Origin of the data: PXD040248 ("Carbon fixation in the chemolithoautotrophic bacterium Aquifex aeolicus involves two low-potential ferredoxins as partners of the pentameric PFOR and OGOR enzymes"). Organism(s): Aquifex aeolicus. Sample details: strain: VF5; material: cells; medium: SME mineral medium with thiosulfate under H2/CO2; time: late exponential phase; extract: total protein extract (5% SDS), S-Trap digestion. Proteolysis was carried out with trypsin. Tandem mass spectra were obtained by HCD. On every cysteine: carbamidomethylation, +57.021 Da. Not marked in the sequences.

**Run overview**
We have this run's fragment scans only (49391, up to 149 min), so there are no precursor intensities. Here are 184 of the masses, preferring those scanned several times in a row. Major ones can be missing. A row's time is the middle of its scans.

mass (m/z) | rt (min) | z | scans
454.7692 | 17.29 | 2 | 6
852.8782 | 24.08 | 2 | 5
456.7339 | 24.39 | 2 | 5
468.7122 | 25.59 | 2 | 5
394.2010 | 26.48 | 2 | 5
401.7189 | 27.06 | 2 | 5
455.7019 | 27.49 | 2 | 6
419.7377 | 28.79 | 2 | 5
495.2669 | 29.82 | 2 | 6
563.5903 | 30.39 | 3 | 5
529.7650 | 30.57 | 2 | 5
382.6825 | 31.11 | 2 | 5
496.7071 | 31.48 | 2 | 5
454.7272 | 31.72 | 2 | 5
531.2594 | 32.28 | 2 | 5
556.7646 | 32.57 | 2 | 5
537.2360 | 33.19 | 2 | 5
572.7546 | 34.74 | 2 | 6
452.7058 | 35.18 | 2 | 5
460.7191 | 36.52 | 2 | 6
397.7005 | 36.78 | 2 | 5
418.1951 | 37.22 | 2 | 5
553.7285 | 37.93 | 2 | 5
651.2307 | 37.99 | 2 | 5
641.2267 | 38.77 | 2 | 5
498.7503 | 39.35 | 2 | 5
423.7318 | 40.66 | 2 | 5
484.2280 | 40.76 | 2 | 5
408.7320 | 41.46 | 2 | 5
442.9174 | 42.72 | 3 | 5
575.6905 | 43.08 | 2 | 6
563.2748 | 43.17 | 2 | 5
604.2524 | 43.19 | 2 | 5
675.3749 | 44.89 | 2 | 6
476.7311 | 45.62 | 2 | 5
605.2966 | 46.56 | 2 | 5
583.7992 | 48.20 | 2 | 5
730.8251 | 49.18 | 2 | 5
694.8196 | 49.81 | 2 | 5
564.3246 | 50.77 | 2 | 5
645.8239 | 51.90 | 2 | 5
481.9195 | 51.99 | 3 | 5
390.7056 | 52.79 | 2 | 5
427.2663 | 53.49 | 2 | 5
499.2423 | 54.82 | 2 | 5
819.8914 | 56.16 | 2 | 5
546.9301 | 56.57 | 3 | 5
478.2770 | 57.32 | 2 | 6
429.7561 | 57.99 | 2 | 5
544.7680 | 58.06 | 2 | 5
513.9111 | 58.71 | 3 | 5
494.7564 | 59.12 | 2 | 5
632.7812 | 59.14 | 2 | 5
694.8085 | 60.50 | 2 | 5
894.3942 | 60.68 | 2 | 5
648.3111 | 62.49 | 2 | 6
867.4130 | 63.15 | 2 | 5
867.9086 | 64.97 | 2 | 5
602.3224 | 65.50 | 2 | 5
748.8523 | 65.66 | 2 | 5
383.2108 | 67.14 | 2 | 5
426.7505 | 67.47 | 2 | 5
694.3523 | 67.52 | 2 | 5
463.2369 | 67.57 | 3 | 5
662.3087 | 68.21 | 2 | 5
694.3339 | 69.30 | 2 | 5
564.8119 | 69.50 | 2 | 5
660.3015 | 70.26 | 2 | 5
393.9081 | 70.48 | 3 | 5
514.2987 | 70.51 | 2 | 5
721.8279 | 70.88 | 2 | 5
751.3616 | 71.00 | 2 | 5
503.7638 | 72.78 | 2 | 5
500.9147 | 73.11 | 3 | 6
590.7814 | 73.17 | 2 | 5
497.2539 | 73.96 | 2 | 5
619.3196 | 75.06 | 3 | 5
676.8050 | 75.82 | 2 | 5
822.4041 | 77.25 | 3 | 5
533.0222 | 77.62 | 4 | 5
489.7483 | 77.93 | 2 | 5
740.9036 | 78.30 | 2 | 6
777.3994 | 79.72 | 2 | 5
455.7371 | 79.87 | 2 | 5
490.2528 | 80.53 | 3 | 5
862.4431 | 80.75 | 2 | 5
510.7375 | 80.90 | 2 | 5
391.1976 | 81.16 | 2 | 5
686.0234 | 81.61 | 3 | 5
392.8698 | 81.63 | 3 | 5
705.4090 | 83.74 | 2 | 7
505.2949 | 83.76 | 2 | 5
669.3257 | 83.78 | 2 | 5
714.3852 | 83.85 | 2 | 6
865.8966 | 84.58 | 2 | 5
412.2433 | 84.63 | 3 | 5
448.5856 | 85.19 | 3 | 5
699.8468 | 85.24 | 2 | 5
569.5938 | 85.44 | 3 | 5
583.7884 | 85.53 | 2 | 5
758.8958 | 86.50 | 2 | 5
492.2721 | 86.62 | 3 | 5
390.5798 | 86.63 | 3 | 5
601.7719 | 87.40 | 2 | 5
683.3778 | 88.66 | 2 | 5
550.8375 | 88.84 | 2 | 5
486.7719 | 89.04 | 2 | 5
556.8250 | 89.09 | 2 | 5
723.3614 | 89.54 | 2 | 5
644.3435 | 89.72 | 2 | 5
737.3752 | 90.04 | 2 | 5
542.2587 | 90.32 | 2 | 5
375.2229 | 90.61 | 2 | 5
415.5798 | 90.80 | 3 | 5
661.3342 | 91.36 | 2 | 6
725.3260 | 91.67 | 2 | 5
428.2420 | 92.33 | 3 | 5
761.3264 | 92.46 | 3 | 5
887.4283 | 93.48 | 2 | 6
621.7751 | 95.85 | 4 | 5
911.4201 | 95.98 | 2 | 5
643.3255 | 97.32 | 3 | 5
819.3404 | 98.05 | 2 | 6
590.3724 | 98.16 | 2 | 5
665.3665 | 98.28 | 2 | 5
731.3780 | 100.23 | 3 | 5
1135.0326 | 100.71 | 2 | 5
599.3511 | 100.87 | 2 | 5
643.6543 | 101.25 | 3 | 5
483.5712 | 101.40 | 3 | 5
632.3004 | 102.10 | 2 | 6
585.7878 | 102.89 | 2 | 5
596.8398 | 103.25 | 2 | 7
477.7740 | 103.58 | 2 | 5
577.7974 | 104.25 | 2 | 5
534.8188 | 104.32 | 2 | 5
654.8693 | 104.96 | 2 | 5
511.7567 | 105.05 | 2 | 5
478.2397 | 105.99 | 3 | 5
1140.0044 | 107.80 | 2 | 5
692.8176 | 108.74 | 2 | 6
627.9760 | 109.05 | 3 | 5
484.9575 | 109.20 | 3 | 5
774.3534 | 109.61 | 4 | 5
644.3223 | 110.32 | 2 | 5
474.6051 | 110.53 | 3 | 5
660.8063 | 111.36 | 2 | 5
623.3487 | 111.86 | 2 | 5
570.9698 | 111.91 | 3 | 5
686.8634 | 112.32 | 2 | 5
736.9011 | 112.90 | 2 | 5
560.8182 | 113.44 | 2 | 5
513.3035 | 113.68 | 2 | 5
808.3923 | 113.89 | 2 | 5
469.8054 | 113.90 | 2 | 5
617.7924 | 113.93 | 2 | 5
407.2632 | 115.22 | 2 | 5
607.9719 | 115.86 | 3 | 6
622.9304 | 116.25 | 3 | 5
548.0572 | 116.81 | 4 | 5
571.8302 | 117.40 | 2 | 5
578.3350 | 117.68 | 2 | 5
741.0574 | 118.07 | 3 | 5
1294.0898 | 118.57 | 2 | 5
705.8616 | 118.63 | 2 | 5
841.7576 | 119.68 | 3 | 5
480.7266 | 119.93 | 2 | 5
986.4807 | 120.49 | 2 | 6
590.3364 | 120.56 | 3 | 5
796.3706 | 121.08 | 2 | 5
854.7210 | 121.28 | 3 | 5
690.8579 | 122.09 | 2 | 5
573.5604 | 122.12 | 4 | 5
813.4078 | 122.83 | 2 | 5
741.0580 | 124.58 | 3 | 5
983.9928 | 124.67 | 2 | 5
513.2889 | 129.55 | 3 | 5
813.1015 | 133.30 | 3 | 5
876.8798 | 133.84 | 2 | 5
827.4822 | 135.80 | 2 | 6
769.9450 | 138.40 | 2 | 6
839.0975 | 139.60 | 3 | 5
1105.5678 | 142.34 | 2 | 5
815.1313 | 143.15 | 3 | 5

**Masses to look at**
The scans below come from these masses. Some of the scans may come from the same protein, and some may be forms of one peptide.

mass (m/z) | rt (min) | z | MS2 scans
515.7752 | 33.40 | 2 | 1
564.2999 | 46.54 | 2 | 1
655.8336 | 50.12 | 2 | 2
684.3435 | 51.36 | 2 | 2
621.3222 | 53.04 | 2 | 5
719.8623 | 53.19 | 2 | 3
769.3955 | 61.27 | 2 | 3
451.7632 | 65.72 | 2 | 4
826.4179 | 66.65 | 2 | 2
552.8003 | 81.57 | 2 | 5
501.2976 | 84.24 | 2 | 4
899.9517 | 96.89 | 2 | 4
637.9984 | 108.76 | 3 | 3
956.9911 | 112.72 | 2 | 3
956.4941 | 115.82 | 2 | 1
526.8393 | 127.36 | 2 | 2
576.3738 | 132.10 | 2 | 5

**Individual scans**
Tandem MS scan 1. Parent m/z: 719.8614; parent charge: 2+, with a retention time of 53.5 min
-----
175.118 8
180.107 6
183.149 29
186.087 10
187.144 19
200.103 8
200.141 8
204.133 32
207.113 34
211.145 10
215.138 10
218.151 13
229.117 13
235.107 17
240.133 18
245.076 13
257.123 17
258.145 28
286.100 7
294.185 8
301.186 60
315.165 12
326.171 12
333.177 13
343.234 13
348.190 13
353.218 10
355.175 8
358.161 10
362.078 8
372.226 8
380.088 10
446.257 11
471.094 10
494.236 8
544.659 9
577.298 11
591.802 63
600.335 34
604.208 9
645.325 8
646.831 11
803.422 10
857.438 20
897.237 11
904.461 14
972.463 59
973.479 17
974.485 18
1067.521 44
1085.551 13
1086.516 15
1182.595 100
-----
Candidate sequences:
#1 AGQPIDEQGPVEAK (prob. 0.99)
Protein: ATP synthase subunit beta (atpD, O67828)
Annotation:
m/z 218.151: y2
m/z 446.257: y4
m/z 600.335: y6
m/z 857.438: y8
m/z 972.463: y9
m/z 1085.551: y10
m/z 1182.595: y11
m/z 591.802: y11 2+
m/z 257.123: b3
m/z 200.141: y2-H2O
m/z 1067.521: y10-H2O
m/z 646.831: y12-H2O 2+
m/z 326.171: internal-PID
m/z 358.161: internal-IDE

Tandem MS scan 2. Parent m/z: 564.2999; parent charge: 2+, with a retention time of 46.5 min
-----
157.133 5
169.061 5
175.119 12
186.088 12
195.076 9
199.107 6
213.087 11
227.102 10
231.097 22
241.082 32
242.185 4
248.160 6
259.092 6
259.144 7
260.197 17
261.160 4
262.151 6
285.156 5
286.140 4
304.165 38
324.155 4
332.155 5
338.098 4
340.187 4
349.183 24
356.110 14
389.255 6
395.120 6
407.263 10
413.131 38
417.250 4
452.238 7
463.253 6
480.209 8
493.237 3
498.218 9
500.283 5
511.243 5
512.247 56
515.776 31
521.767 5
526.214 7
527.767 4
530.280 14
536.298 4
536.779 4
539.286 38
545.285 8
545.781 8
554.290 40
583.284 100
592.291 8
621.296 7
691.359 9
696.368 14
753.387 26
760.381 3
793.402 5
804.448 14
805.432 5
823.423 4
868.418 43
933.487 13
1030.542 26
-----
Candidate sequences:
#1 PPELVEQSTK (prob. 0.90)
Protein: ATP synthase subunit beta (atpD, O67828)
Annotation:
m/z 248.160: y2
m/z 463.253: y4
m/z 592.291: y5
m/z 691.359: y6
m/z 804.448: y7
m/z 933.487: y8
m/z 1030.542: y9
m/z 515.776: y9 2+
m/z 324.155: b3
m/z 536.298: b5
m/z 793.402: b7

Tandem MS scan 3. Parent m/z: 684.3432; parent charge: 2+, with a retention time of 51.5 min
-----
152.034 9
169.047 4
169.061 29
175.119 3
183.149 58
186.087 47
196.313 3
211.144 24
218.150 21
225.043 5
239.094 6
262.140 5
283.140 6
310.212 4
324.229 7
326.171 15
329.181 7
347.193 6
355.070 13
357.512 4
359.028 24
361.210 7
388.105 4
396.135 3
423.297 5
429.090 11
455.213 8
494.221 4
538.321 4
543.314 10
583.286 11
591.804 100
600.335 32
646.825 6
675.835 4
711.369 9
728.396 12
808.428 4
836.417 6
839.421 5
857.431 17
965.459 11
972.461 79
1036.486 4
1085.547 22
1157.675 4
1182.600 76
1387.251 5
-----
Against scan 1, the neutral mass is about 71.04 Da lighter. Recurring here: that scan's y2, y6, y8, y9, y10, y11 and y11 2+. Shifted by that mass: that scan's b3 to 186.087 (b2 here).
Candidate sequences:
#1 GQPIDEQGPVEAK (prob. 0.99)
Protein: ATP synthase subunit beta (atpD, O67828)
Annotation:
m/z 218.150: y2
m/z 347.193: y3
m/z 543.314: y5
m/z 600.335: y6
m/z 728.396: y7
m/z 857.431: y8
m/z 972.461: y9
m/z 1085.547: y10
m/z 1182.600: y11
m/z 591.804: y11 2+
m/z 186.087: b2
m/z 283.140: b3
m/z 329.181: y3-H2O
m/z 711.369: y7-NH3
m/z 839.421: y8-H2O
m/z 583.286: y11-NH3 2+
m/z 646.825: y12-H2O 2+
m/z 169.061: b2-NH3
m/z 494.221: b5-NH3
m/z 675.835: precursor-NH3 2+
m/z 183.149: internal-PI-CO
m/z 211.144: internal-PI
m/z 326.171: internal-PID
m/z 455.213: internal-PIDE

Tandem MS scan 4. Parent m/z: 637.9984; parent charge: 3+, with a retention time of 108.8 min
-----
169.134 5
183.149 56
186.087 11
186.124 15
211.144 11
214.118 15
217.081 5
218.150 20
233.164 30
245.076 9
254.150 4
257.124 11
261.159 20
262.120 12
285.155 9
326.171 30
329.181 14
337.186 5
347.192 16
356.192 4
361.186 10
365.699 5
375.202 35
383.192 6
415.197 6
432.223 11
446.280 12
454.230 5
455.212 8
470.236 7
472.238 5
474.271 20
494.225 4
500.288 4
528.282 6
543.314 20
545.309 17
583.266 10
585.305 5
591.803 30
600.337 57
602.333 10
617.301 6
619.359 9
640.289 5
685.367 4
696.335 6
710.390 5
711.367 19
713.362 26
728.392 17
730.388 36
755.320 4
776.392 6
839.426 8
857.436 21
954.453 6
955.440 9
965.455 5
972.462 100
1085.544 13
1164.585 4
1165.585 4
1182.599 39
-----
Against scan 1, this peptide measures about 473.27 Da heavier. The peaks in common include that scan's y2, y6, y8, y9, y10, y11 and y11 2+. Shifted by that mass: scan 1's b3 to 730.388 (b7 here).
Candidate sequences:
#1 IFNVAGQPIDEQGPVEAK (prob. 0.99)
Protein: ATP synthase subunit beta (atpD, O67828)
Annotation:
m/z 218.150: y2
m/z 347.192: y3
m/z 543.314: y5
m/z 600.337: y6
m/z 728.392: y7
m/z 857.436: y8
m/z 972.462: y9
m/z 1085.544: y10
m/z 1182.599: y11
m/z 591.803: y11 2+
m/z 261.159: b2
m/z 375.202: b3
m/z 474.271: b4
m/z 545.309: b5
m/z 602.333: b6
m/z 730.388: b7
m/z 329.181: y3-H2O
m/z 711.367: y7-NH3
m/z 839.426: y8-H2O
m/z 954.453: y9-H2O
m/z 955.440: y9-NH3
m/z 1164.585: y11-H2O
m/z 528.282: b5-NH3
m/z 585.305: b6-NH3
m/z 713.362: b7-NH3
m/z 233.164: a2
m/z 183.149: internal-PI-CO
m/z 186.087: internal-GQ
m/z 186.124: internal-NV-CO
m/z 211.144: internal-PI
m/z 214.118: internal-NV
m/z 217.081: internal-DE-CO
m/z 245.076: internal-DE
m/z 254.150: internal-GPV
m/z 257.124: internal-AGQ
m/z 262.120: internal-FN
m/z 285.155: internal-NVA
m/z 326.171: internal-PID
m/z 356.192: internal-VAGQ
m/z 361.186: internal-FNV
m/z 383.192: internal-GPVE
m/z 432.223: internal-FNVA
m/z 454.230: internal-QPID
m/z 455.212: internal-PIDE
m/z 640.289: internal-PIDEQG
m/z 1165.585: y11-H2O isotope

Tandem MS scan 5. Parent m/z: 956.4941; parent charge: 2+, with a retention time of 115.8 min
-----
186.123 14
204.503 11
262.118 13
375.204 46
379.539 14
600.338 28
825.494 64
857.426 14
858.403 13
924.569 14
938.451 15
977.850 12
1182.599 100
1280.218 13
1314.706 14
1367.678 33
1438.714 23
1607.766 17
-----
Same neutral mass as scan 4, in a different charge state, but 7 min later. Recurring here: scan 4's b3, y6, y8 and y11.
Candidate sequences:
#1 IFNVAGQPIDEQGPVEAK (prob. 0.90)
Protein: ATP synthase subunit beta (atpD, O67828)
Annotation:
m/z 600.338: y6
m/z 857.426: y8
m/z 1182.599: y11
m/z 1367.678: y13
m/z 1438.714: y14
m/z 375.204: b3
m/z 262.118: internal-FN

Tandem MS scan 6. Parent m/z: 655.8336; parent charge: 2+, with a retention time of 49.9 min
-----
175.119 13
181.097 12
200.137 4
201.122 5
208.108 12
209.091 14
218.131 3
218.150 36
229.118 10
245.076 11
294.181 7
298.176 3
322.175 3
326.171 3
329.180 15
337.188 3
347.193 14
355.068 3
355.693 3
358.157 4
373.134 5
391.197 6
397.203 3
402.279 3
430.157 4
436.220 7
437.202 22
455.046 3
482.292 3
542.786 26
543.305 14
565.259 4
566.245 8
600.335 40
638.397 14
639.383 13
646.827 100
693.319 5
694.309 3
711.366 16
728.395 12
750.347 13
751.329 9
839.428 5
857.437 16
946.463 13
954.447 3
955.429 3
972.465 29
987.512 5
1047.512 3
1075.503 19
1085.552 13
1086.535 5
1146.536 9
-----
Relative to scan 3, the neutral mass is about 57.02 Da lighter. The peaks in common include scan 3's y2, y3, y6, y7, y8, y9 and y10.
Candidate sequences:
#1 QPIDEQGPVEAK (prob. 0.99)
Protein: ATP synthase subunit beta (atpD, O67828)
Annotation:
m/z 218.150: y2
m/z 347.193: y3
m/z 600.335: y6
m/z 728.395: y7
m/z 857.437: y8
m/z 972.465: y9
m/z 1085.552: y10
m/z 200.137: y2-H2O
m/z 201.122: y2-NH3
m/z 329.180: y3-H2O
m/z 711.366: y7-NH3
m/z 355.693: y7-H2O 2+
m/z 839.428: y8-H2O
m/z 954.447: y9-H2O
m/z 955.429: y9-NH3
m/z 208.108: b2-H2O
m/z 209.091: b2-NH3
m/z 322.175: b3-NH3
m/z 436.220: b4-H2O
m/z 437.202: b4-NH3
m/z 565.259: b5-H2O
m/z 566.245: b5-NH3
m/z 693.319: b6-H2O
m/z 694.309: b6-NH3
m/z 750.347: b7-H2O
m/z 751.329: b7-NH3
m/z 946.463: b9-H2O
m/z 1075.503: b10-H2O
m/z 1146.536: b11-H2O
m/z 646.827: precursor-H2O 2+
m/z 229.118: internal-ID
m/z 245.076: internal-DE
m/z 326.171: internal-PID
m/z 373.134: internal-DEQ
m/z 430.157: internal-DEQG

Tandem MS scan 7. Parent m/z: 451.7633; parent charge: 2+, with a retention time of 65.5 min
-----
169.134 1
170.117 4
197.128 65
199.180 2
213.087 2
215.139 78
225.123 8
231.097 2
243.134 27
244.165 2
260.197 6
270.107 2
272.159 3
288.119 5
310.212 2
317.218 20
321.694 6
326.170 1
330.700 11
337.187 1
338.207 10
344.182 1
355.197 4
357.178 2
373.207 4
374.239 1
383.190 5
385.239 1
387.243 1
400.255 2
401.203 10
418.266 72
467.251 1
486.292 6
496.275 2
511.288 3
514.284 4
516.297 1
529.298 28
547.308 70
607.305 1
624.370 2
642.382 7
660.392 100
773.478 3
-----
Candidate sequences:
#1 EILETGIK (prob. 0.99)
Protein: ATP synthase subunit beta (atpD, O67828)
Annotation:
m/z 260.197: y2
m/z 317.218: y3
m/z 418.266: y4
m/z 547.308: y5
m/z 660.392: y6
m/z 330.700: y6 2+
m/z 773.478: y7
m/z 387.243: y7 2+
m/z 243.134: b2
m/z 400.255: y4-H2O
m/z 529.298: y5-H2O
m/z 642.382: y6-H2O
m/z 321.694: y6-H2O 2+
m/z 225.123: b2-H2O
m/z 338.207: b3-H2O
m/z 467.251: b4-H2O
m/z 215.139: a2
m/z 213.087: internal-ET-H2O
m/z 231.097: internal-ET
m/z 270.107: internal-ETG-H2O
m/z 272.159: internal-TGI
m/z 288.119: internal-ETG
m/z 326.170: internal-LET-H2O
m/z 344.182: internal-LET
m/z 401.203: internal-LETG

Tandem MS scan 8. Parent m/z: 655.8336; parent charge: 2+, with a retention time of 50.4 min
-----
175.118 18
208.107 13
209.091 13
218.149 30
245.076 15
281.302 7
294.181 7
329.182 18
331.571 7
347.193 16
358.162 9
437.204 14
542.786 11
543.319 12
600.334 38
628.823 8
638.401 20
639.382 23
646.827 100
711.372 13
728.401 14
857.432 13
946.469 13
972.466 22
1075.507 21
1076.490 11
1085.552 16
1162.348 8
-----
Same precursor as scan 6 and at about the same time. Shared peaks include that scan's y2, y3, y6, y7, y8, y9 and y10.
Candidate sequences:
#1 QPIDEQGPVEAK (prob. 0.99)
Protein: ATP synthase subunit beta (atpD, O67828)
Annotation:
m/z 218.149: y2
m/z 347.193: y3
m/z 543.319: y5
m/z 600.334: y6
m/z 728.401: y7
m/z 857.432: y8
m/z 972.466: y9
m/z 1085.552: y10
m/z 329.182: y3-H2O
m/z 711.372: y7-NH3
m/z 208.107: b2-H2O
m/z 209.091: b2-NH3
m/z 437.204: b4-NH3
m/z 946.469: b9-H2O
m/z 1075.507: b10-H2O
m/z 1076.490: b10-NH3
m/z 646.827: precursor-H2O 2+
m/z 245.076: internal-DE
m/z 358.162: internal-IDE

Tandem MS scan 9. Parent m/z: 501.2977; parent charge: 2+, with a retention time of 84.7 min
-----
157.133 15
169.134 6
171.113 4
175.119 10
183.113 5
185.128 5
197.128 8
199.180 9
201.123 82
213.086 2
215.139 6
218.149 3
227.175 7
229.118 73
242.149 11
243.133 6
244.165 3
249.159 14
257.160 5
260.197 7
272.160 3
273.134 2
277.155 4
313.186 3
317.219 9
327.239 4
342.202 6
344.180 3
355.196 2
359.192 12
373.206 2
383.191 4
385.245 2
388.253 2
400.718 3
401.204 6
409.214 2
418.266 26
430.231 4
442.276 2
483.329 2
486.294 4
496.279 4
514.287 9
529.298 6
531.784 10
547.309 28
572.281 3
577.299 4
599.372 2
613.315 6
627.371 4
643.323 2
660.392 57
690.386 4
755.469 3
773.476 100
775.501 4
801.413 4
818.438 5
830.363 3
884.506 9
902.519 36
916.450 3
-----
Compared with scan 7, the neutral mass is about 99.07 Da heavier. Recurring here: that scan's y2, y3, y4, y5, y6 and y7. Shifted by that mass: that scan's b2 to 342.202 (b3 here).
Candidate sequences:
#1 VEILETGIK (prob. 0.99)
Protein: ATP synthase subunit beta (atpD, O67828)
Annotation:
m/z 260.197: y2
m/z 317.219: y3
m/z 418.266: y4
m/z 547.309: y5
m/z 660.392: y6
m/z 773.476: y7
m/z 902.519: y8
m/z 229.118: b2
m/z 342.202: b3
m/z 529.298: y5-H2O
m/z 755.469: y7-H2O
m/z 884.506: y8-H2O
m/z 201.123: a2
m/z 171.113: internal-GI
m/z 199.180: internal-IL-CO
m/z 215.139: internal-EI-CO
m/z 227.175: internal-IL
m/z 243.133: internal-EI
m/z 272.160: internal-TGI
m/z 344.180: internal-LET
m/z 401.204: internal-LETG

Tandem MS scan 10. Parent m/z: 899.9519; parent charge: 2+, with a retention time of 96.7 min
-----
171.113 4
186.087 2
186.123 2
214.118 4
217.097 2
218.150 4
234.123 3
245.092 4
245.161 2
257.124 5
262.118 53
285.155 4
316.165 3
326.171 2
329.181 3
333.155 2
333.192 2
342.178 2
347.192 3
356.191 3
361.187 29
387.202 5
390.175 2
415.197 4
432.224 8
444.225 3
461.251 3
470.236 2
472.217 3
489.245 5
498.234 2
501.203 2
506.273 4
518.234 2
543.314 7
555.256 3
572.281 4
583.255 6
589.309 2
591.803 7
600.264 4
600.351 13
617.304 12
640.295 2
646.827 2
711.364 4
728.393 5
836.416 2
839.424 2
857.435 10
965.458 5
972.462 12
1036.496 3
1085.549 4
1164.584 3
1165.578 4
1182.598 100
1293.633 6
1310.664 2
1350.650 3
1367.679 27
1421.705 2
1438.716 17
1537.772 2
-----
Compared with scan 4, this peptide measures about 113.08 Da lighter. Recurring here: scan 4's y3, y5, y7, y8, y9, y10, y11 and y11 2+. Moved by the same mass: scan 4's b3 to 262.118 (b2 here), b4 to 361.187 (b3 here), b5 to 432.224 (b4 here), b6 to 489.245 (b5 here), b7 to 617.304 (b6 here).
Candidate sequences:
#1 FNVAGQPIDEQGPVEAK (prob. 0.99)
Protein: ATP synthase subunit beta (atpD, O67828)
Annotation:
m/z 218.150: y2
m/z 347.192: y3
m/z 543.314: y5
m/z 728.393: y7
m/z 857.435: y8
m/z 972.462: y9
m/z 1085.549: y10
m/z 1182.598: y11
m/z 591.803: y11 2+
m/z 1310.664: y12
m/z 1367.679: y13
m/z 1438.716: y14
m/z 1537.772: y15
m/z 262.118: b2
m/z 361.187: b3
m/z 432.224: b4
m/z 489.245: b5
m/z 617.304: b6
m/z 329.181: y3-H2O
m/z 711.364: y7-NH3
m/z 839.424: y8-H2O
m/z 1164.584: y11-H2O
m/z 1165.578: y11-NH3
m/z 1293.633: y12-NH3
m/z 646.827: y12-H2O 2+
m/z 1350.650: y13-NH3
m/z 245.092: b2-NH3
m/z 415.197: b4-NH3
m/z 472.217: b5-NH3
m/z 234.123: a2
m/z 333.192: a3
m/z 461.251: a5
m/z 589.309: a6
m/z 171.113: internal-VA
m/z 186.087: internal-GQ
m/z 186.123: internal-NV-CO
m/z 214.118: internal-NV
m/z 257.124: internal-AGQ
m/z 285.155: internal-NVA
m/z 326.171: internal-PID
m/z 342.178: internal-NVAG
m/z 356.191: internal-VAGQ
m/z 640.295: internal-PIDEQG

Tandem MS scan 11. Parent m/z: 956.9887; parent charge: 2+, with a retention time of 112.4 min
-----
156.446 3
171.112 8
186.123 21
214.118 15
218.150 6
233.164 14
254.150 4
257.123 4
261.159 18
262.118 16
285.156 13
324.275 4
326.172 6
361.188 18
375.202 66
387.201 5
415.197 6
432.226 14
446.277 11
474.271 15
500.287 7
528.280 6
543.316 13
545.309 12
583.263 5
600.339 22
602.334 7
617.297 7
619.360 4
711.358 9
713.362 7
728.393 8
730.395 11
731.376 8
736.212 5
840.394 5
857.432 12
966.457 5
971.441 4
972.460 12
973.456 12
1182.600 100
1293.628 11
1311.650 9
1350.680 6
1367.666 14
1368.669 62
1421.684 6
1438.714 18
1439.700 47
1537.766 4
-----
Against scan 5, this peptide measures about 0.99 Da heavier. Recurring here: scan 5's b3, y6, y8 and y11. Shifted by that mass: scan 5's y13 to 1368.669, y14 to 1439.700.
Candidate sequences:
#1 IFNVAGQ(deam)PIDEQGPVEAK (prob. 0.98)
Protein: ATP synthase subunit beta (atpD, O67828)
Annotation:
m/z 218.150: y2
m/z 543.316: y5
m/z 600.339: y6
m/z 728.393: y7
m/z 857.432: y8
m/z 972.460: y9
m/z 1182.600: y11
m/z 1311.650: y12
m/z 1368.669: y13
m/z 1439.700: y14
m/z 261.159: b2
m/z 375.202: b3
m/z 474.271: b4
m/z 545.309: b5
m/z 602.334: b6
m/z 731.376: b7
m/z 711.358: y7-NH3
m/z 1293.628: y12-H2O
m/z 1421.684: y14-H2O
m/z 528.280: b5-NH3
m/z 713.362: b7-H2O
m/z 233.164: a2
m/z 446.277: a4
m/z 171.112: internal-VA
m/z 186.123: internal-NV-CO
m/z 214.118: internal-NV
m/z 254.150: internal-GPV
m/z 262.118: internal-FN
m/z 285.156: internal-NVA
m/z 326.172: internal-PID
m/z 361.188: internal-FNV
m/z 432.226: internal-FNVA
m/z 973.456: y9 isotope

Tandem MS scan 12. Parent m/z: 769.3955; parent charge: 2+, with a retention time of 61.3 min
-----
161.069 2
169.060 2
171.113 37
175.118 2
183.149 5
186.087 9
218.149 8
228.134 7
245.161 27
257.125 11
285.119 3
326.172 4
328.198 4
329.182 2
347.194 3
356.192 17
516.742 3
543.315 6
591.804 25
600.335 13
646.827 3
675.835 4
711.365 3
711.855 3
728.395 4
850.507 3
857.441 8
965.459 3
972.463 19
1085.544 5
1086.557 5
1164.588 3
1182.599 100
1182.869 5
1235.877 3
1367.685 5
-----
Relative to scan 1, this peptide measures about 99.07 Da heavier. Recurring here: that scan's y2, y6, y8, y9, y10, y11 and y11 2+. Moved by the same mass: scan 1's b3 to 356.192 (b4 here).
Candidate sequences:
#1 VAGQPIDEQGPVEAK (prob. 0.99)
Protein: ATP synthase subunit beta (atpD, O67828)
Annotation:
m/z 218.149: y2
m/z 347.194: y3
m/z 543.315: y5
m/z 600.335: y6
m/z 728.395: y7
m/z 857.441: y8
m/z 972.463: y9
m/z 1085.544: y10
m/z 1182.599: y11
m/z 591.804: y11 2+
m/z 1367.685: y13
m/z 171.113: b2
m/z 228.134: b3
m/z 356.192: b4
m/z 329.182: y3-H2O
m/z 711.365: y7-NH3
m/z 1164.588: y11-H2O
m/z 646.827: y12-H2O 2+
m/z 675.835: y13-NH3 2+
m/z 328.198: a4
m/z 186.087: internal-GQ
m/z 257.125: internal-AGQ
m/z 326.172: internal-PID

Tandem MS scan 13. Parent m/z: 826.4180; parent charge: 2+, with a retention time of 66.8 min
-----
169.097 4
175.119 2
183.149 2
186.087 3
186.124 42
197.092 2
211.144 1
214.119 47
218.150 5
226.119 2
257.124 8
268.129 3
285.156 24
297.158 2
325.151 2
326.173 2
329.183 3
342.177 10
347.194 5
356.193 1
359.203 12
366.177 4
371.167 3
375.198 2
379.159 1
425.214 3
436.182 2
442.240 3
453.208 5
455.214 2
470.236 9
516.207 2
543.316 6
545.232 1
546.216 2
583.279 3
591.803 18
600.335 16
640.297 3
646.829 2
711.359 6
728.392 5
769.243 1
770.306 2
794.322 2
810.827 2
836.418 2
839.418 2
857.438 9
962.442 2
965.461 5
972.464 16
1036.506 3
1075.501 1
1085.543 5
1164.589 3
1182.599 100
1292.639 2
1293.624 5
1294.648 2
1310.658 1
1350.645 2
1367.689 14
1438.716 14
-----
Relative to scan 12, this peptide measures about 114.05 Da heavier. Shared peaks include scan 12's y6, y7, y8, y9, y10, y11, y11 2+ and y13. Moved by the same mass: that scan's b2 to 285.156 (b3 here), b3 to 342.177 (b4 here), b4 to 470.236 (b5 here).
Candidate sequences:
#1 NVAGQPIDEQGPVEAK (prob. 0.99)
Protein: ATP synthase subunit beta (atpD, O67828)
Annotation:
m/z 218.150: y2
m/z 347.194: y3
m/z 543.316: y5
m/z 600.335: y6
m/z 728.392: y7
m/z 857.438: y8
m/z 972.464: y9
m/z 1085.543: y10
m/z 1182.599: y11
m/z 591.803: y11 2+
m/z 1310.658: y12
m/z 1367.689: y13
m/z 1438.716: y14
m/z 214.119: b2
m/z 285.156: b3
m/z 342.177: b4
m/z 470.236: b5
m/z 329.183: y3-H2O
m/z 839.418: y8-H2O
m/z 1164.589: y11-H2O
m/z 1292.639: y12-H2O
m/z 1293.624: y12-NH3
m/z 646.829: y12-H2O 2+
m/z 1350.645: y13-NH3
m/z 197.092: b2-NH3
m/z 268.129: b3-NH3
m/z 325.151: b4-NH3
m/z 453.208: b5-NH3
m/z 186.124: a2
m/z 442.240: a5
m/z 183.149: internal-PI-CO
m/z 186.087: internal-GQ
m/z 211.144: internal-PI
m/z 226.119: internal-QP
m/z 257.124: internal-AGQ
m/z 326.173: internal-PID
m/z 356.193: internal-VAGQ
m/z 455.214: internal-PIDE
m/z 640.297: internal-PIDEQG

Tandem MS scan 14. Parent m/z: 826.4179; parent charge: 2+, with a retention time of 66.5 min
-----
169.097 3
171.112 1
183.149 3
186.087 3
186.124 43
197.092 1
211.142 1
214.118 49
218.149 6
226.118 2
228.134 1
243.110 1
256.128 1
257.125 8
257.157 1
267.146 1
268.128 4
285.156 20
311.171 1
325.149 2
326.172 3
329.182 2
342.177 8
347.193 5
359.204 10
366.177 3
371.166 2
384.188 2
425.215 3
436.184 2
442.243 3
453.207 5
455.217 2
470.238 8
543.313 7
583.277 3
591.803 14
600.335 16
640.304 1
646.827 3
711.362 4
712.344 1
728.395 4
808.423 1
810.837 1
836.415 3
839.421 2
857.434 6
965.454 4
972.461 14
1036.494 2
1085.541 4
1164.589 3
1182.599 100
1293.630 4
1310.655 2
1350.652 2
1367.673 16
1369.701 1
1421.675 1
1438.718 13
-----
Same precursor as scan 13 and at about the same time. Recurring here: scan 13's y8, y9, y10, y11, y11 2+, y12, y13 and y14.
Candidate sequences:
#1 NVAGQPIDEQGPVEAK (prob. 0.99)
Protein: ATP synthase subunit beta (atpD, O67828)
Annotation:
m/z 218.149: y2
m/z 347.193: y3
m/z 543.313: y5
m/z 600.335: y6
m/z 728.395: y7
m/z 857.434: y8
m/z 972.461: y9
m/z 1085.541: y10
m/z 1182.599: y11
m/z 591.803: y11 2+
m/z 1310.655: y12
m/z 1367.673: y13
m/z 1438.718: y14
m/z 214.118: b2
m/z 285.156: b3
m/z 342.177: b4
m/z 470.238: b5
m/z 329.182: y3-H2O
m/z 711.362: y7-NH3
m/z 839.421: y8-H2O
m/z 1164.589: y11-H2O
m/z 1293.630: y12-NH3
m/z 646.827: y12-H2O 2+
m/z 1350.652: y13-NH3
m/z 197.092: b2-NH3
m/z 267.146: b3-H2O
m/z 268.128: b3-NH3
m/z 325.149: b4-NH3
m/z 453.207: b5-NH3
m/z 186.124: a2
m/z 442.243: a5
m/z 171.112: internal-VA
m/z 183.149: internal-PI-CO
m/z 186.087: internal-GQ
m/z 211.142: internal-PI
m/z 226.118: internal-QP
m/z 228.134: internal-VAG
m/z 257.125: internal-AGQ
m/z 326.172: internal-PID

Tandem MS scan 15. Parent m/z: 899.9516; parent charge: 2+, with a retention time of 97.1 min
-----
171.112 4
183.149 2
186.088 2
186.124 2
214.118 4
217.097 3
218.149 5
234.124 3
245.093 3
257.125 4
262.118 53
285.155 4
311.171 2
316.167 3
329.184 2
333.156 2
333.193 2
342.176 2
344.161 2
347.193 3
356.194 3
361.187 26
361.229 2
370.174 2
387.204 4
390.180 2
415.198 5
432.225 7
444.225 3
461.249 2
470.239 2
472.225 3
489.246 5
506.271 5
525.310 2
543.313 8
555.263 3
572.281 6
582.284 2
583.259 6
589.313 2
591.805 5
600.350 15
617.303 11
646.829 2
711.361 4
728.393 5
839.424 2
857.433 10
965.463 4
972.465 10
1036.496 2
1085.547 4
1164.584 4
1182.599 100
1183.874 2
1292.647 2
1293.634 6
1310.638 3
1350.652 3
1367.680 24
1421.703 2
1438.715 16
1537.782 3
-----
Same precursor as scan 10 and at about the same time. Recurring here: that scan's y8, y9, y10, y11, y11 2+, y13, y14 and y15.
Candidate sequences:
#1 FNVAGQPIDEQGPVEAK (prob. 0.99)
Protein: ATP synthase subunit beta (atpD, O67828)
Annotation:
m/z 218.149: y2
m/z 347.193: y3
m/z 543.313: y5
m/z 728.393: y7
m/z 857.433: y8
m/z 972.465: y9
m/z 1085.547: y10
m/z 1182.599: y11
m/z 591.805: y11 2+
m/z 1367.680: y13
m/z 1438.715: y14
m/z 1537.782: y15
m/z 262.118: b2
m/z 361.187: b3
m/z 432.225: b4
m/z 489.246: b5
m/z 617.303: b6
m/z 329.184: y3-H2O
m/z 711.361: y7-NH3
m/z 839.424: y8-H2O
m/z 1164.584: y11-H2O
m/z 1292.647: y12-H2O
m/z 1293.634: y12-NH3
m/z 646.829: y12-H2O 2+
m/z 1350.652: y13-NH3
m/z 245.093: b2-NH3
m/z 344.161: b3-NH3
m/z 415.198: b4-NH3
m/z 234.124: a2
m/z 333.193: a3
m/z 461.249: a5
m/z 589.313: a6
m/z 171.112: internal-VA
m/z 186.088: internal-GQ
m/z 186.124: internal-NV-CO
m/z 214.118: internal-NV
m/z 257.125: internal-AGQ
m/z 285.155: internal-NVA
m/z 342.176: internal-NVAG
m/z 356.194: internal-VAGQ

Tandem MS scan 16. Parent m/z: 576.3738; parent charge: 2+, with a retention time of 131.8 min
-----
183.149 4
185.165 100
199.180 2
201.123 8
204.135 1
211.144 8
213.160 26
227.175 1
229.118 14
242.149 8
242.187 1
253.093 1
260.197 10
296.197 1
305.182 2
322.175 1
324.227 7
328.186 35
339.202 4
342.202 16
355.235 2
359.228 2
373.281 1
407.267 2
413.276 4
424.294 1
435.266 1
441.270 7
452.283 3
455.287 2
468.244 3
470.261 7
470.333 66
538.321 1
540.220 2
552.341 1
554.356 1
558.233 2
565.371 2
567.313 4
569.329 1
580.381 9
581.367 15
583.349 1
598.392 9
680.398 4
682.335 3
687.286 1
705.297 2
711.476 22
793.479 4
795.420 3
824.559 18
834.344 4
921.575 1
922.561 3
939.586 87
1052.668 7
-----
Candidate sequences:
#1 VIDLLQPIIK (prob. 0.99)
Protein: ATP synthase subunit beta (atpD, O67828)
Annotation:
m/z 260.197: y2
m/z 373.281: y3
m/z 470.333: y4
m/z 598.392: y5
m/z 711.476: y6
m/z 824.559: y7
m/z 939.586: y8
m/z 1052.668: y9
m/z 213.160: b2
m/z 328.186: b3
m/z 441.270: b4
m/z 554.356: b5
m/z 242.187: y2-H2O
m/z 581.367: y5-NH3
m/z 921.575: y8-H2O
m/z 922.561: y8-NH3
m/z 185.165: a2
m/z 413.276: a4
m/z 183.149: internal-PI-CO
m/z 199.180: internal-LL-CO
m/z 201.123: internal-ID-CO
m/z 211.144: internal-PI
m/z 227.175: internal-LL
m/z 229.118: internal-ID
m/z 242.149: internal-LQ
m/z 324.227: internal-PII
m/z 339.202: internal-LQP
m/z 342.202: internal-IDL
m/z 355.235: internal-LLQ
m/z 452.283: internal-LLQP
m/z 455.287: internal-IDLL
m/z 470.261: internal-DLLQ

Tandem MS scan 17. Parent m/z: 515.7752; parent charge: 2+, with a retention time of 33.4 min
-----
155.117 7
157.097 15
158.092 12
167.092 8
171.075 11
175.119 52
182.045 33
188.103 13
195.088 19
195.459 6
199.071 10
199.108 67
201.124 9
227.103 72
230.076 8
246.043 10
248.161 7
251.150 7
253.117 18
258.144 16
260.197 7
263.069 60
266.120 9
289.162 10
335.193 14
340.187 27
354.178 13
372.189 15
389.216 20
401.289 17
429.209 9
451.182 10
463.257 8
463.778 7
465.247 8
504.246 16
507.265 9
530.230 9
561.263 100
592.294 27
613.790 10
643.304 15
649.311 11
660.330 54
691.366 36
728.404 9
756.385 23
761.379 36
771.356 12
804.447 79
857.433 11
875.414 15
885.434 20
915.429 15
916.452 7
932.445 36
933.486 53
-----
Relative to scan 2, this peptide measures about 97.05 Da lighter. The peaks in common include scan 2's y2, y5, y6, y7 and y8. Moved by the same mass: that scan's b3 to 227.103 (b2 here).
Candidate sequences:
#1 PELVEQSTK (prob. 0.99)
Protein: ATP synthase subunit beta (atpD, O67828)
Annotation:
m/z 248.161: y2
m/z 335.193: y3
m/z 592.294: y5
m/z 691.366: y6
m/z 804.447: y7
m/z 933.486: y8
m/z 227.103: b2
m/z 340.187: b3
m/z 199.108: a2
m/z 507.265: precursor-NH3 2+

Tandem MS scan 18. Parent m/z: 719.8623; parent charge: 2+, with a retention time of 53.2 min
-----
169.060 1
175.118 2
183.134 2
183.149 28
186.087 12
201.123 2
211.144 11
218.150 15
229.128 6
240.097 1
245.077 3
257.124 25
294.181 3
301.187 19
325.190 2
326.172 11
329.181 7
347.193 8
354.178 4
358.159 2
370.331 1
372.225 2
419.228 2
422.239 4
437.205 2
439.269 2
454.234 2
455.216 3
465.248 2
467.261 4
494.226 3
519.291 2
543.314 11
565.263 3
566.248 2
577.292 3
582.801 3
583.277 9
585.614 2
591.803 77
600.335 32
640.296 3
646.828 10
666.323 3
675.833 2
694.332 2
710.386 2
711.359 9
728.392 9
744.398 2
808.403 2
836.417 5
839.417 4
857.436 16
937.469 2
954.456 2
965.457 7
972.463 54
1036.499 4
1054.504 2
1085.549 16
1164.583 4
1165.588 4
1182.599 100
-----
The same precursor as scan 1 and at about the same time. The peaks in common include that scan's b3, y2, y6, y8, y9, y10, y11 and y11 2+.
Candidate sequences:
#1 AGQPIDEQGPVEAK (prob. 0.99)
Protein: ATP synthase subunit beta (atpD, O67828)
Annotation:
m/z 218.150: y2
m/z 347.193: y3
m/z 543.314: y5
m/z 600.335: y6
m/z 728.392: y7
m/z 857.436: y8
m/z 972.463: y9
m/z 1085.549: y10
m/z 1182.599: y11
m/z 591.803: y11 2+
m/z 257.124: b3
m/z 354.178: b4
m/z 467.261: b5
m/z 201.123: y2-NH3
m/z 329.181: y3-H2O
m/z 710.386: y7-H2O
m/z 954.456: y9-H2O
m/z 1164.583: y11-H2O
m/z 582.801: y11-H2O 2+
m/z 646.828: y12-H2O 2+
m/z 675.833: y13-NH3 2+
m/z 240.097: b3-NH3
m/z 565.263: b6-NH3
m/z 229.128: a3
m/z 439.269: a5
m/z 183.149: internal-PI-CO
m/z 186.087: internal-GQ
m/z 211.144: internal-PI
m/z 245.077: internal-DE
m/z 326.172: internal-PID
m/z 358.159: internal-IDE
m/z 455.216: internal-PIDE
m/z 583.277: internal-PIDEQ
m/z 640.296: internal-PIDEQG
m/z 1165.588: y11-H2O isotope

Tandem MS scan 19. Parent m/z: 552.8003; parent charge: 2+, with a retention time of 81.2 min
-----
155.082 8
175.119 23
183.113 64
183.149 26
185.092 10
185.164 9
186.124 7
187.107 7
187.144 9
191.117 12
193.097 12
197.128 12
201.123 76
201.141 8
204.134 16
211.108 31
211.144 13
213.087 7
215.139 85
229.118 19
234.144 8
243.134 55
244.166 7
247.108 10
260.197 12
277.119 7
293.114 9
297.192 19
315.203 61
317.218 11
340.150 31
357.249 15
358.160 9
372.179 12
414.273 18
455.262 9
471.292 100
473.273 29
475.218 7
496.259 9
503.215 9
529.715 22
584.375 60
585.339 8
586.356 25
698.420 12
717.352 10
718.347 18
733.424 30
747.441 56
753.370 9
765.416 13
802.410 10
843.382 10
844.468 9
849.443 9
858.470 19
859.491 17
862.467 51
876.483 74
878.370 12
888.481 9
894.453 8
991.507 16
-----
Candidate sequences:
#1 EVEYLGGPIK (prob. 0.99)
Protein: ATP synthase subunit beta (atpD, O67828)
Annotation:
m/z 260.197: y2
m/z 357.249: y3
m/z 414.273: y4
m/z 471.292: y5
m/z 584.375: y6
m/z 747.441: y7
m/z 876.483: y8
m/z 229.118: b2
m/z 358.160: b3
m/z 858.470: y8-H2O
m/z 211.108: b2-H2O
m/z 340.150: b3-H2O
m/z 503.215: b4-H2O
m/z 201.123: a2

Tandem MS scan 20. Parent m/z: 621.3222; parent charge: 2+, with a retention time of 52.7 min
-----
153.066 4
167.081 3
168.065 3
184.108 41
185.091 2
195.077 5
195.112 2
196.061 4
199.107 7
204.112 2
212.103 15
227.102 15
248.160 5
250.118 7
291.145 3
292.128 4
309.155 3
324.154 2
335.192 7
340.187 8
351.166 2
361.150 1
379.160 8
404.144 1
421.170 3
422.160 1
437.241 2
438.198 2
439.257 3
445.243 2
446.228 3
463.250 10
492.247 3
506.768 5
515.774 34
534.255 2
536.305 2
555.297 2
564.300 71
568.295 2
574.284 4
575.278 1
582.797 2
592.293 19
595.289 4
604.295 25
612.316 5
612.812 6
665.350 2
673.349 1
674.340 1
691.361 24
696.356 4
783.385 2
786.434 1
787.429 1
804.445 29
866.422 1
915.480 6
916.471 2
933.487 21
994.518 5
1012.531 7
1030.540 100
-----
Compared with scan 2, this peptide measures about 114.04 Da heavier. Shared peaks include that scan's y2, y4, y5, y6, y7, y8, y9 and y9 2+. Shifted by that mass: scan 2's b3 to 438.198 (b4 here).
Candidate sequences:
#1 NPPELVEQSTK (prob. 0.99)
Protein: ATP synthase subunit beta (atpD, O67828)
Annotation:
m/z 248.160: y2
m/z 335.192: y3
m/z 463.250: y4
m/z 592.293: y5
m/z 691.361: y6
m/z 804.445: y7
m/z 933.487: y8
m/z 1030.540: y9
m/z 515.774: y9 2+
m/z 564.300: y10 2+
m/z 212.103: b2
m/z 309.155: b3
m/z 438.198: b4
m/z 445.243: y4-H2O
m/z 446.228: y4-NH3
m/z 574.284: y5-H2O
m/z 673.349: y6-H2O
m/z 674.340: y6-NH3
m/z 786.434: y7-H2O
m/z 915.480: y8-H2O
m/z 1012.531: y9-H2O
m/z 506.768: y9-H2O 2+
m/z 555.297: y10-H2O 2+
m/z 195.077: b2-NH3
m/z 291.145: b3-H2O
m/z 292.128: b3-NH3
m/z 421.170: b4-NH3
m/z 534.255: b5-NH3
m/z 184.108: a2
m/z 612.316: precursor-H2O 2+
m/z 612.812: precursor-NH3 2+
m/z 195.112: internal-PP
m/z 199.107: internal-PE-CO
m/z 227.102: internal-PE
m/z 324.154: internal-PPE
m/z 340.187: internal-PEL
m/z 437.241: internal-PPEL
m/z 439.257: internal-PELV
m/z 536.305: internal-PPELV
m/z 568.295: internal-PELVE
m/z 665.350: internal-PPELVE
m/z 696.356: internal-PELVEQ

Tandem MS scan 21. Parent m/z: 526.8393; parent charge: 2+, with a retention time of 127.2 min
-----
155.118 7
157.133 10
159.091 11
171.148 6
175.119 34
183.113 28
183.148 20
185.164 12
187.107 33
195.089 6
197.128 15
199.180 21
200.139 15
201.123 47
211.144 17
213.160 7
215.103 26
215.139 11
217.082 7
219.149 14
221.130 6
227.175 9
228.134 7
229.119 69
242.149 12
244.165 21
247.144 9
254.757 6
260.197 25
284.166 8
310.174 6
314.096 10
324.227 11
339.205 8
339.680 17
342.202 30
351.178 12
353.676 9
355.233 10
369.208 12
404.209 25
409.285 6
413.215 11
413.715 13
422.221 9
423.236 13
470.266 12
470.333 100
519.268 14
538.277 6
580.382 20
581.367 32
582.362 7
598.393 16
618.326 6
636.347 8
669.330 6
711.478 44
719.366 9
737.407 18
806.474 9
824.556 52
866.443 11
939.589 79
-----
Relative to scan 16, the neutral mass is about 99.07 Da lighter. The peaks in common include that scan's y2, y4, y5, y6, y7 and y8. Shifted by that mass: scan 16's b3 to 229.119 (b2 here), b4 to 342.202 (b3 here).
Candidate sequences:
#1 IDLLQPIIK (prob. 0.99)
Protein: ATP synthase subunit beta (atpD, O67828)
Annotation:
m/z 260.197: y2
m/z 470.333: y4
m/z 598.393: y5
m/z 711.478: y6
m/z 824.556: y7
m/z 939.589: y8
m/z 229.119: b2
m/z 342.202: b3
m/z 581.367: y5-NH3
m/z 201.123: a2
m/z 183.148: internal-PI-CO
m/z 199.180: internal-LL-CO
m/z 211.144: internal-PI
m/z 227.175: internal-LL
m/z 242.149: internal-LQ
m/z 324.227: internal-PII
m/z 339.205: internal-LQP
m/z 355.233: internal-LLQ

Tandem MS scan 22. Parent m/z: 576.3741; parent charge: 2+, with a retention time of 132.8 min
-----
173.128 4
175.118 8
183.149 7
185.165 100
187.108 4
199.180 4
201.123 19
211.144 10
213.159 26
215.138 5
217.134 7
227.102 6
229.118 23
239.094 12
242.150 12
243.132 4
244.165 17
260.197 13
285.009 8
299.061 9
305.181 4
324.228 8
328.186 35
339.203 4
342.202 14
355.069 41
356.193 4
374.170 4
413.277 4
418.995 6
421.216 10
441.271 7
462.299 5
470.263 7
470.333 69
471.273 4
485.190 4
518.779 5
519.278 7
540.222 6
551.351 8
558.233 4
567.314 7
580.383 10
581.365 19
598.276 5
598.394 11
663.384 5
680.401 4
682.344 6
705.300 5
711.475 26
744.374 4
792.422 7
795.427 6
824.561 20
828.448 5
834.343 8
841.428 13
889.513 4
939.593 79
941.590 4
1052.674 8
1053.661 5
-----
Same precursor as scan 16. Shared peaks include that scan's b4, y2, y4, y5, y6, y7, y8 and y9.
Candidate sequences:
#1 VIDLLQPIIK (prob. 0.99)
Protein: ATP synthase subunit beta (atpD, O67828)
Annotation:
m/z 260.197: y2
m/z 470.333: y4
m/z 598.394: y5
m/z 711.475: y6
m/z 824.561: y7
m/z 939.593: y8
m/z 1052.674: y9
m/z 213.159: b2
m/z 328.186: b3
m/z 441.271: b4
m/z 581.365: y5-NH3
m/z 185.165: a2
m/z 413.277: a4
m/z 183.149: internal-PI-CO
m/z 201.123: internal-ID-CO
m/z 211.144: internal-PI
m/z 229.118: internal-ID
m/z 242.150: internal-LQ
m/z 324.228: internal-PII
m/z 339.203: internal-LQP
m/z 342.202: internal-IDL
m/z 470.263: internal-DLLQ

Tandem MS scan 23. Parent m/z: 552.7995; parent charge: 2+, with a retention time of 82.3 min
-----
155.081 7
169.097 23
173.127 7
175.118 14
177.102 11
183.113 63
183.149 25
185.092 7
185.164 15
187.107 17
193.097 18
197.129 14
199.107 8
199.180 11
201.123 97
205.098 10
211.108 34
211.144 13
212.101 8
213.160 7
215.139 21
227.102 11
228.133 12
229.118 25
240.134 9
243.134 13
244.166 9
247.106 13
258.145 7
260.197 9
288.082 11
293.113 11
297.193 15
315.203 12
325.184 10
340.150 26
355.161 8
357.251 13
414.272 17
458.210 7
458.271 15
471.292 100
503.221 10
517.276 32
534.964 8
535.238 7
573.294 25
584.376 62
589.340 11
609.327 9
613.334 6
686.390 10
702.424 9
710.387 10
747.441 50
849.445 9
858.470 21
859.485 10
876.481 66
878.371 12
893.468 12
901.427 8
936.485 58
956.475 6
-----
Same precursor as scan 19. Recurring here: scan 19's b2, y2, y3, y4, y5, y6, y7 and y8.
Candidate sequences:
#1 EVEYLGGPIK (prob. 0.99)
Protein: ATP synthase subunit beta (atpD, O67828)
Annotation:
m/z 260.197: y2
m/z 357.251: y3
m/z 414.272: y4
m/z 471.292: y5
m/z 584.376: y6
m/z 747.441: y7
m/z 876.481: y8
m/z 229.118: b2
m/z 858.470: y8-H2O
m/z 211.108: b2-H2O
m/z 340.150: b3-H2O
m/z 201.123: a2
m/z 155.081: internal-GP
m/z 183.149: internal-PI-CO
m/z 211.144: internal-PI
m/z 212.101: internal-GGP
m/z 228.133: internal-LGG
m/z 293.113: internal-EY
m/z 325.184: internal-LGGP

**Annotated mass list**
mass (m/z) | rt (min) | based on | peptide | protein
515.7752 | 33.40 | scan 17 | PELVEQSTK | atpD
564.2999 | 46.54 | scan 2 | PPELVEQSTK | atpD
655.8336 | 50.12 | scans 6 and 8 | QPIDEQGPVEAK | atpD
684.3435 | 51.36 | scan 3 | GQPIDEQGPVEAK | atpD
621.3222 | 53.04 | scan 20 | NPPELVEQSTK | atpD
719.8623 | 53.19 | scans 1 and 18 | AGQPIDEQGPVEAK | atpD
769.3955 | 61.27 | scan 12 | VAGQPIDEQGPVEAK | atpD
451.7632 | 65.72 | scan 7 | EILETGIK | atpD
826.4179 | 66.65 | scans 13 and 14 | NVAGQPIDEQGPVEAK | atpD
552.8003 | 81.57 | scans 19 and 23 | EVEYLGGPIK | atpD
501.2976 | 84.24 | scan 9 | VEILETGIK | atpD
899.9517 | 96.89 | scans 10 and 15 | FNVAGQPIDEQGPVEAK | atpD
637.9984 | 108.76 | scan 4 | IFNVAGQPIDEQGPVEAK | atpD
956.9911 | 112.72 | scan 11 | IFNVAGQ(deam)PIDEQGPVEAK | atpD
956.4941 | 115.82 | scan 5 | IFNVAGQPIDEQGPVEAK | atpD
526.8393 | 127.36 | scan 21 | IDLLQPIIK | atpD
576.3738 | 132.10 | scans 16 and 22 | VIDLLQPIIK | atpD

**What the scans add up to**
- Scans 1, 2, 3, 4, 5, 6, 7, 8, 9, 10, 11, 12, 13, 14, 15, 16, 17, 18, 19, 20, 21, 22 and 23: 15 peptides of ATP synthase subunit beta (atpD, O67828). These scans cover residues 81-90, 101-118 and 126-155 of its 478 residues.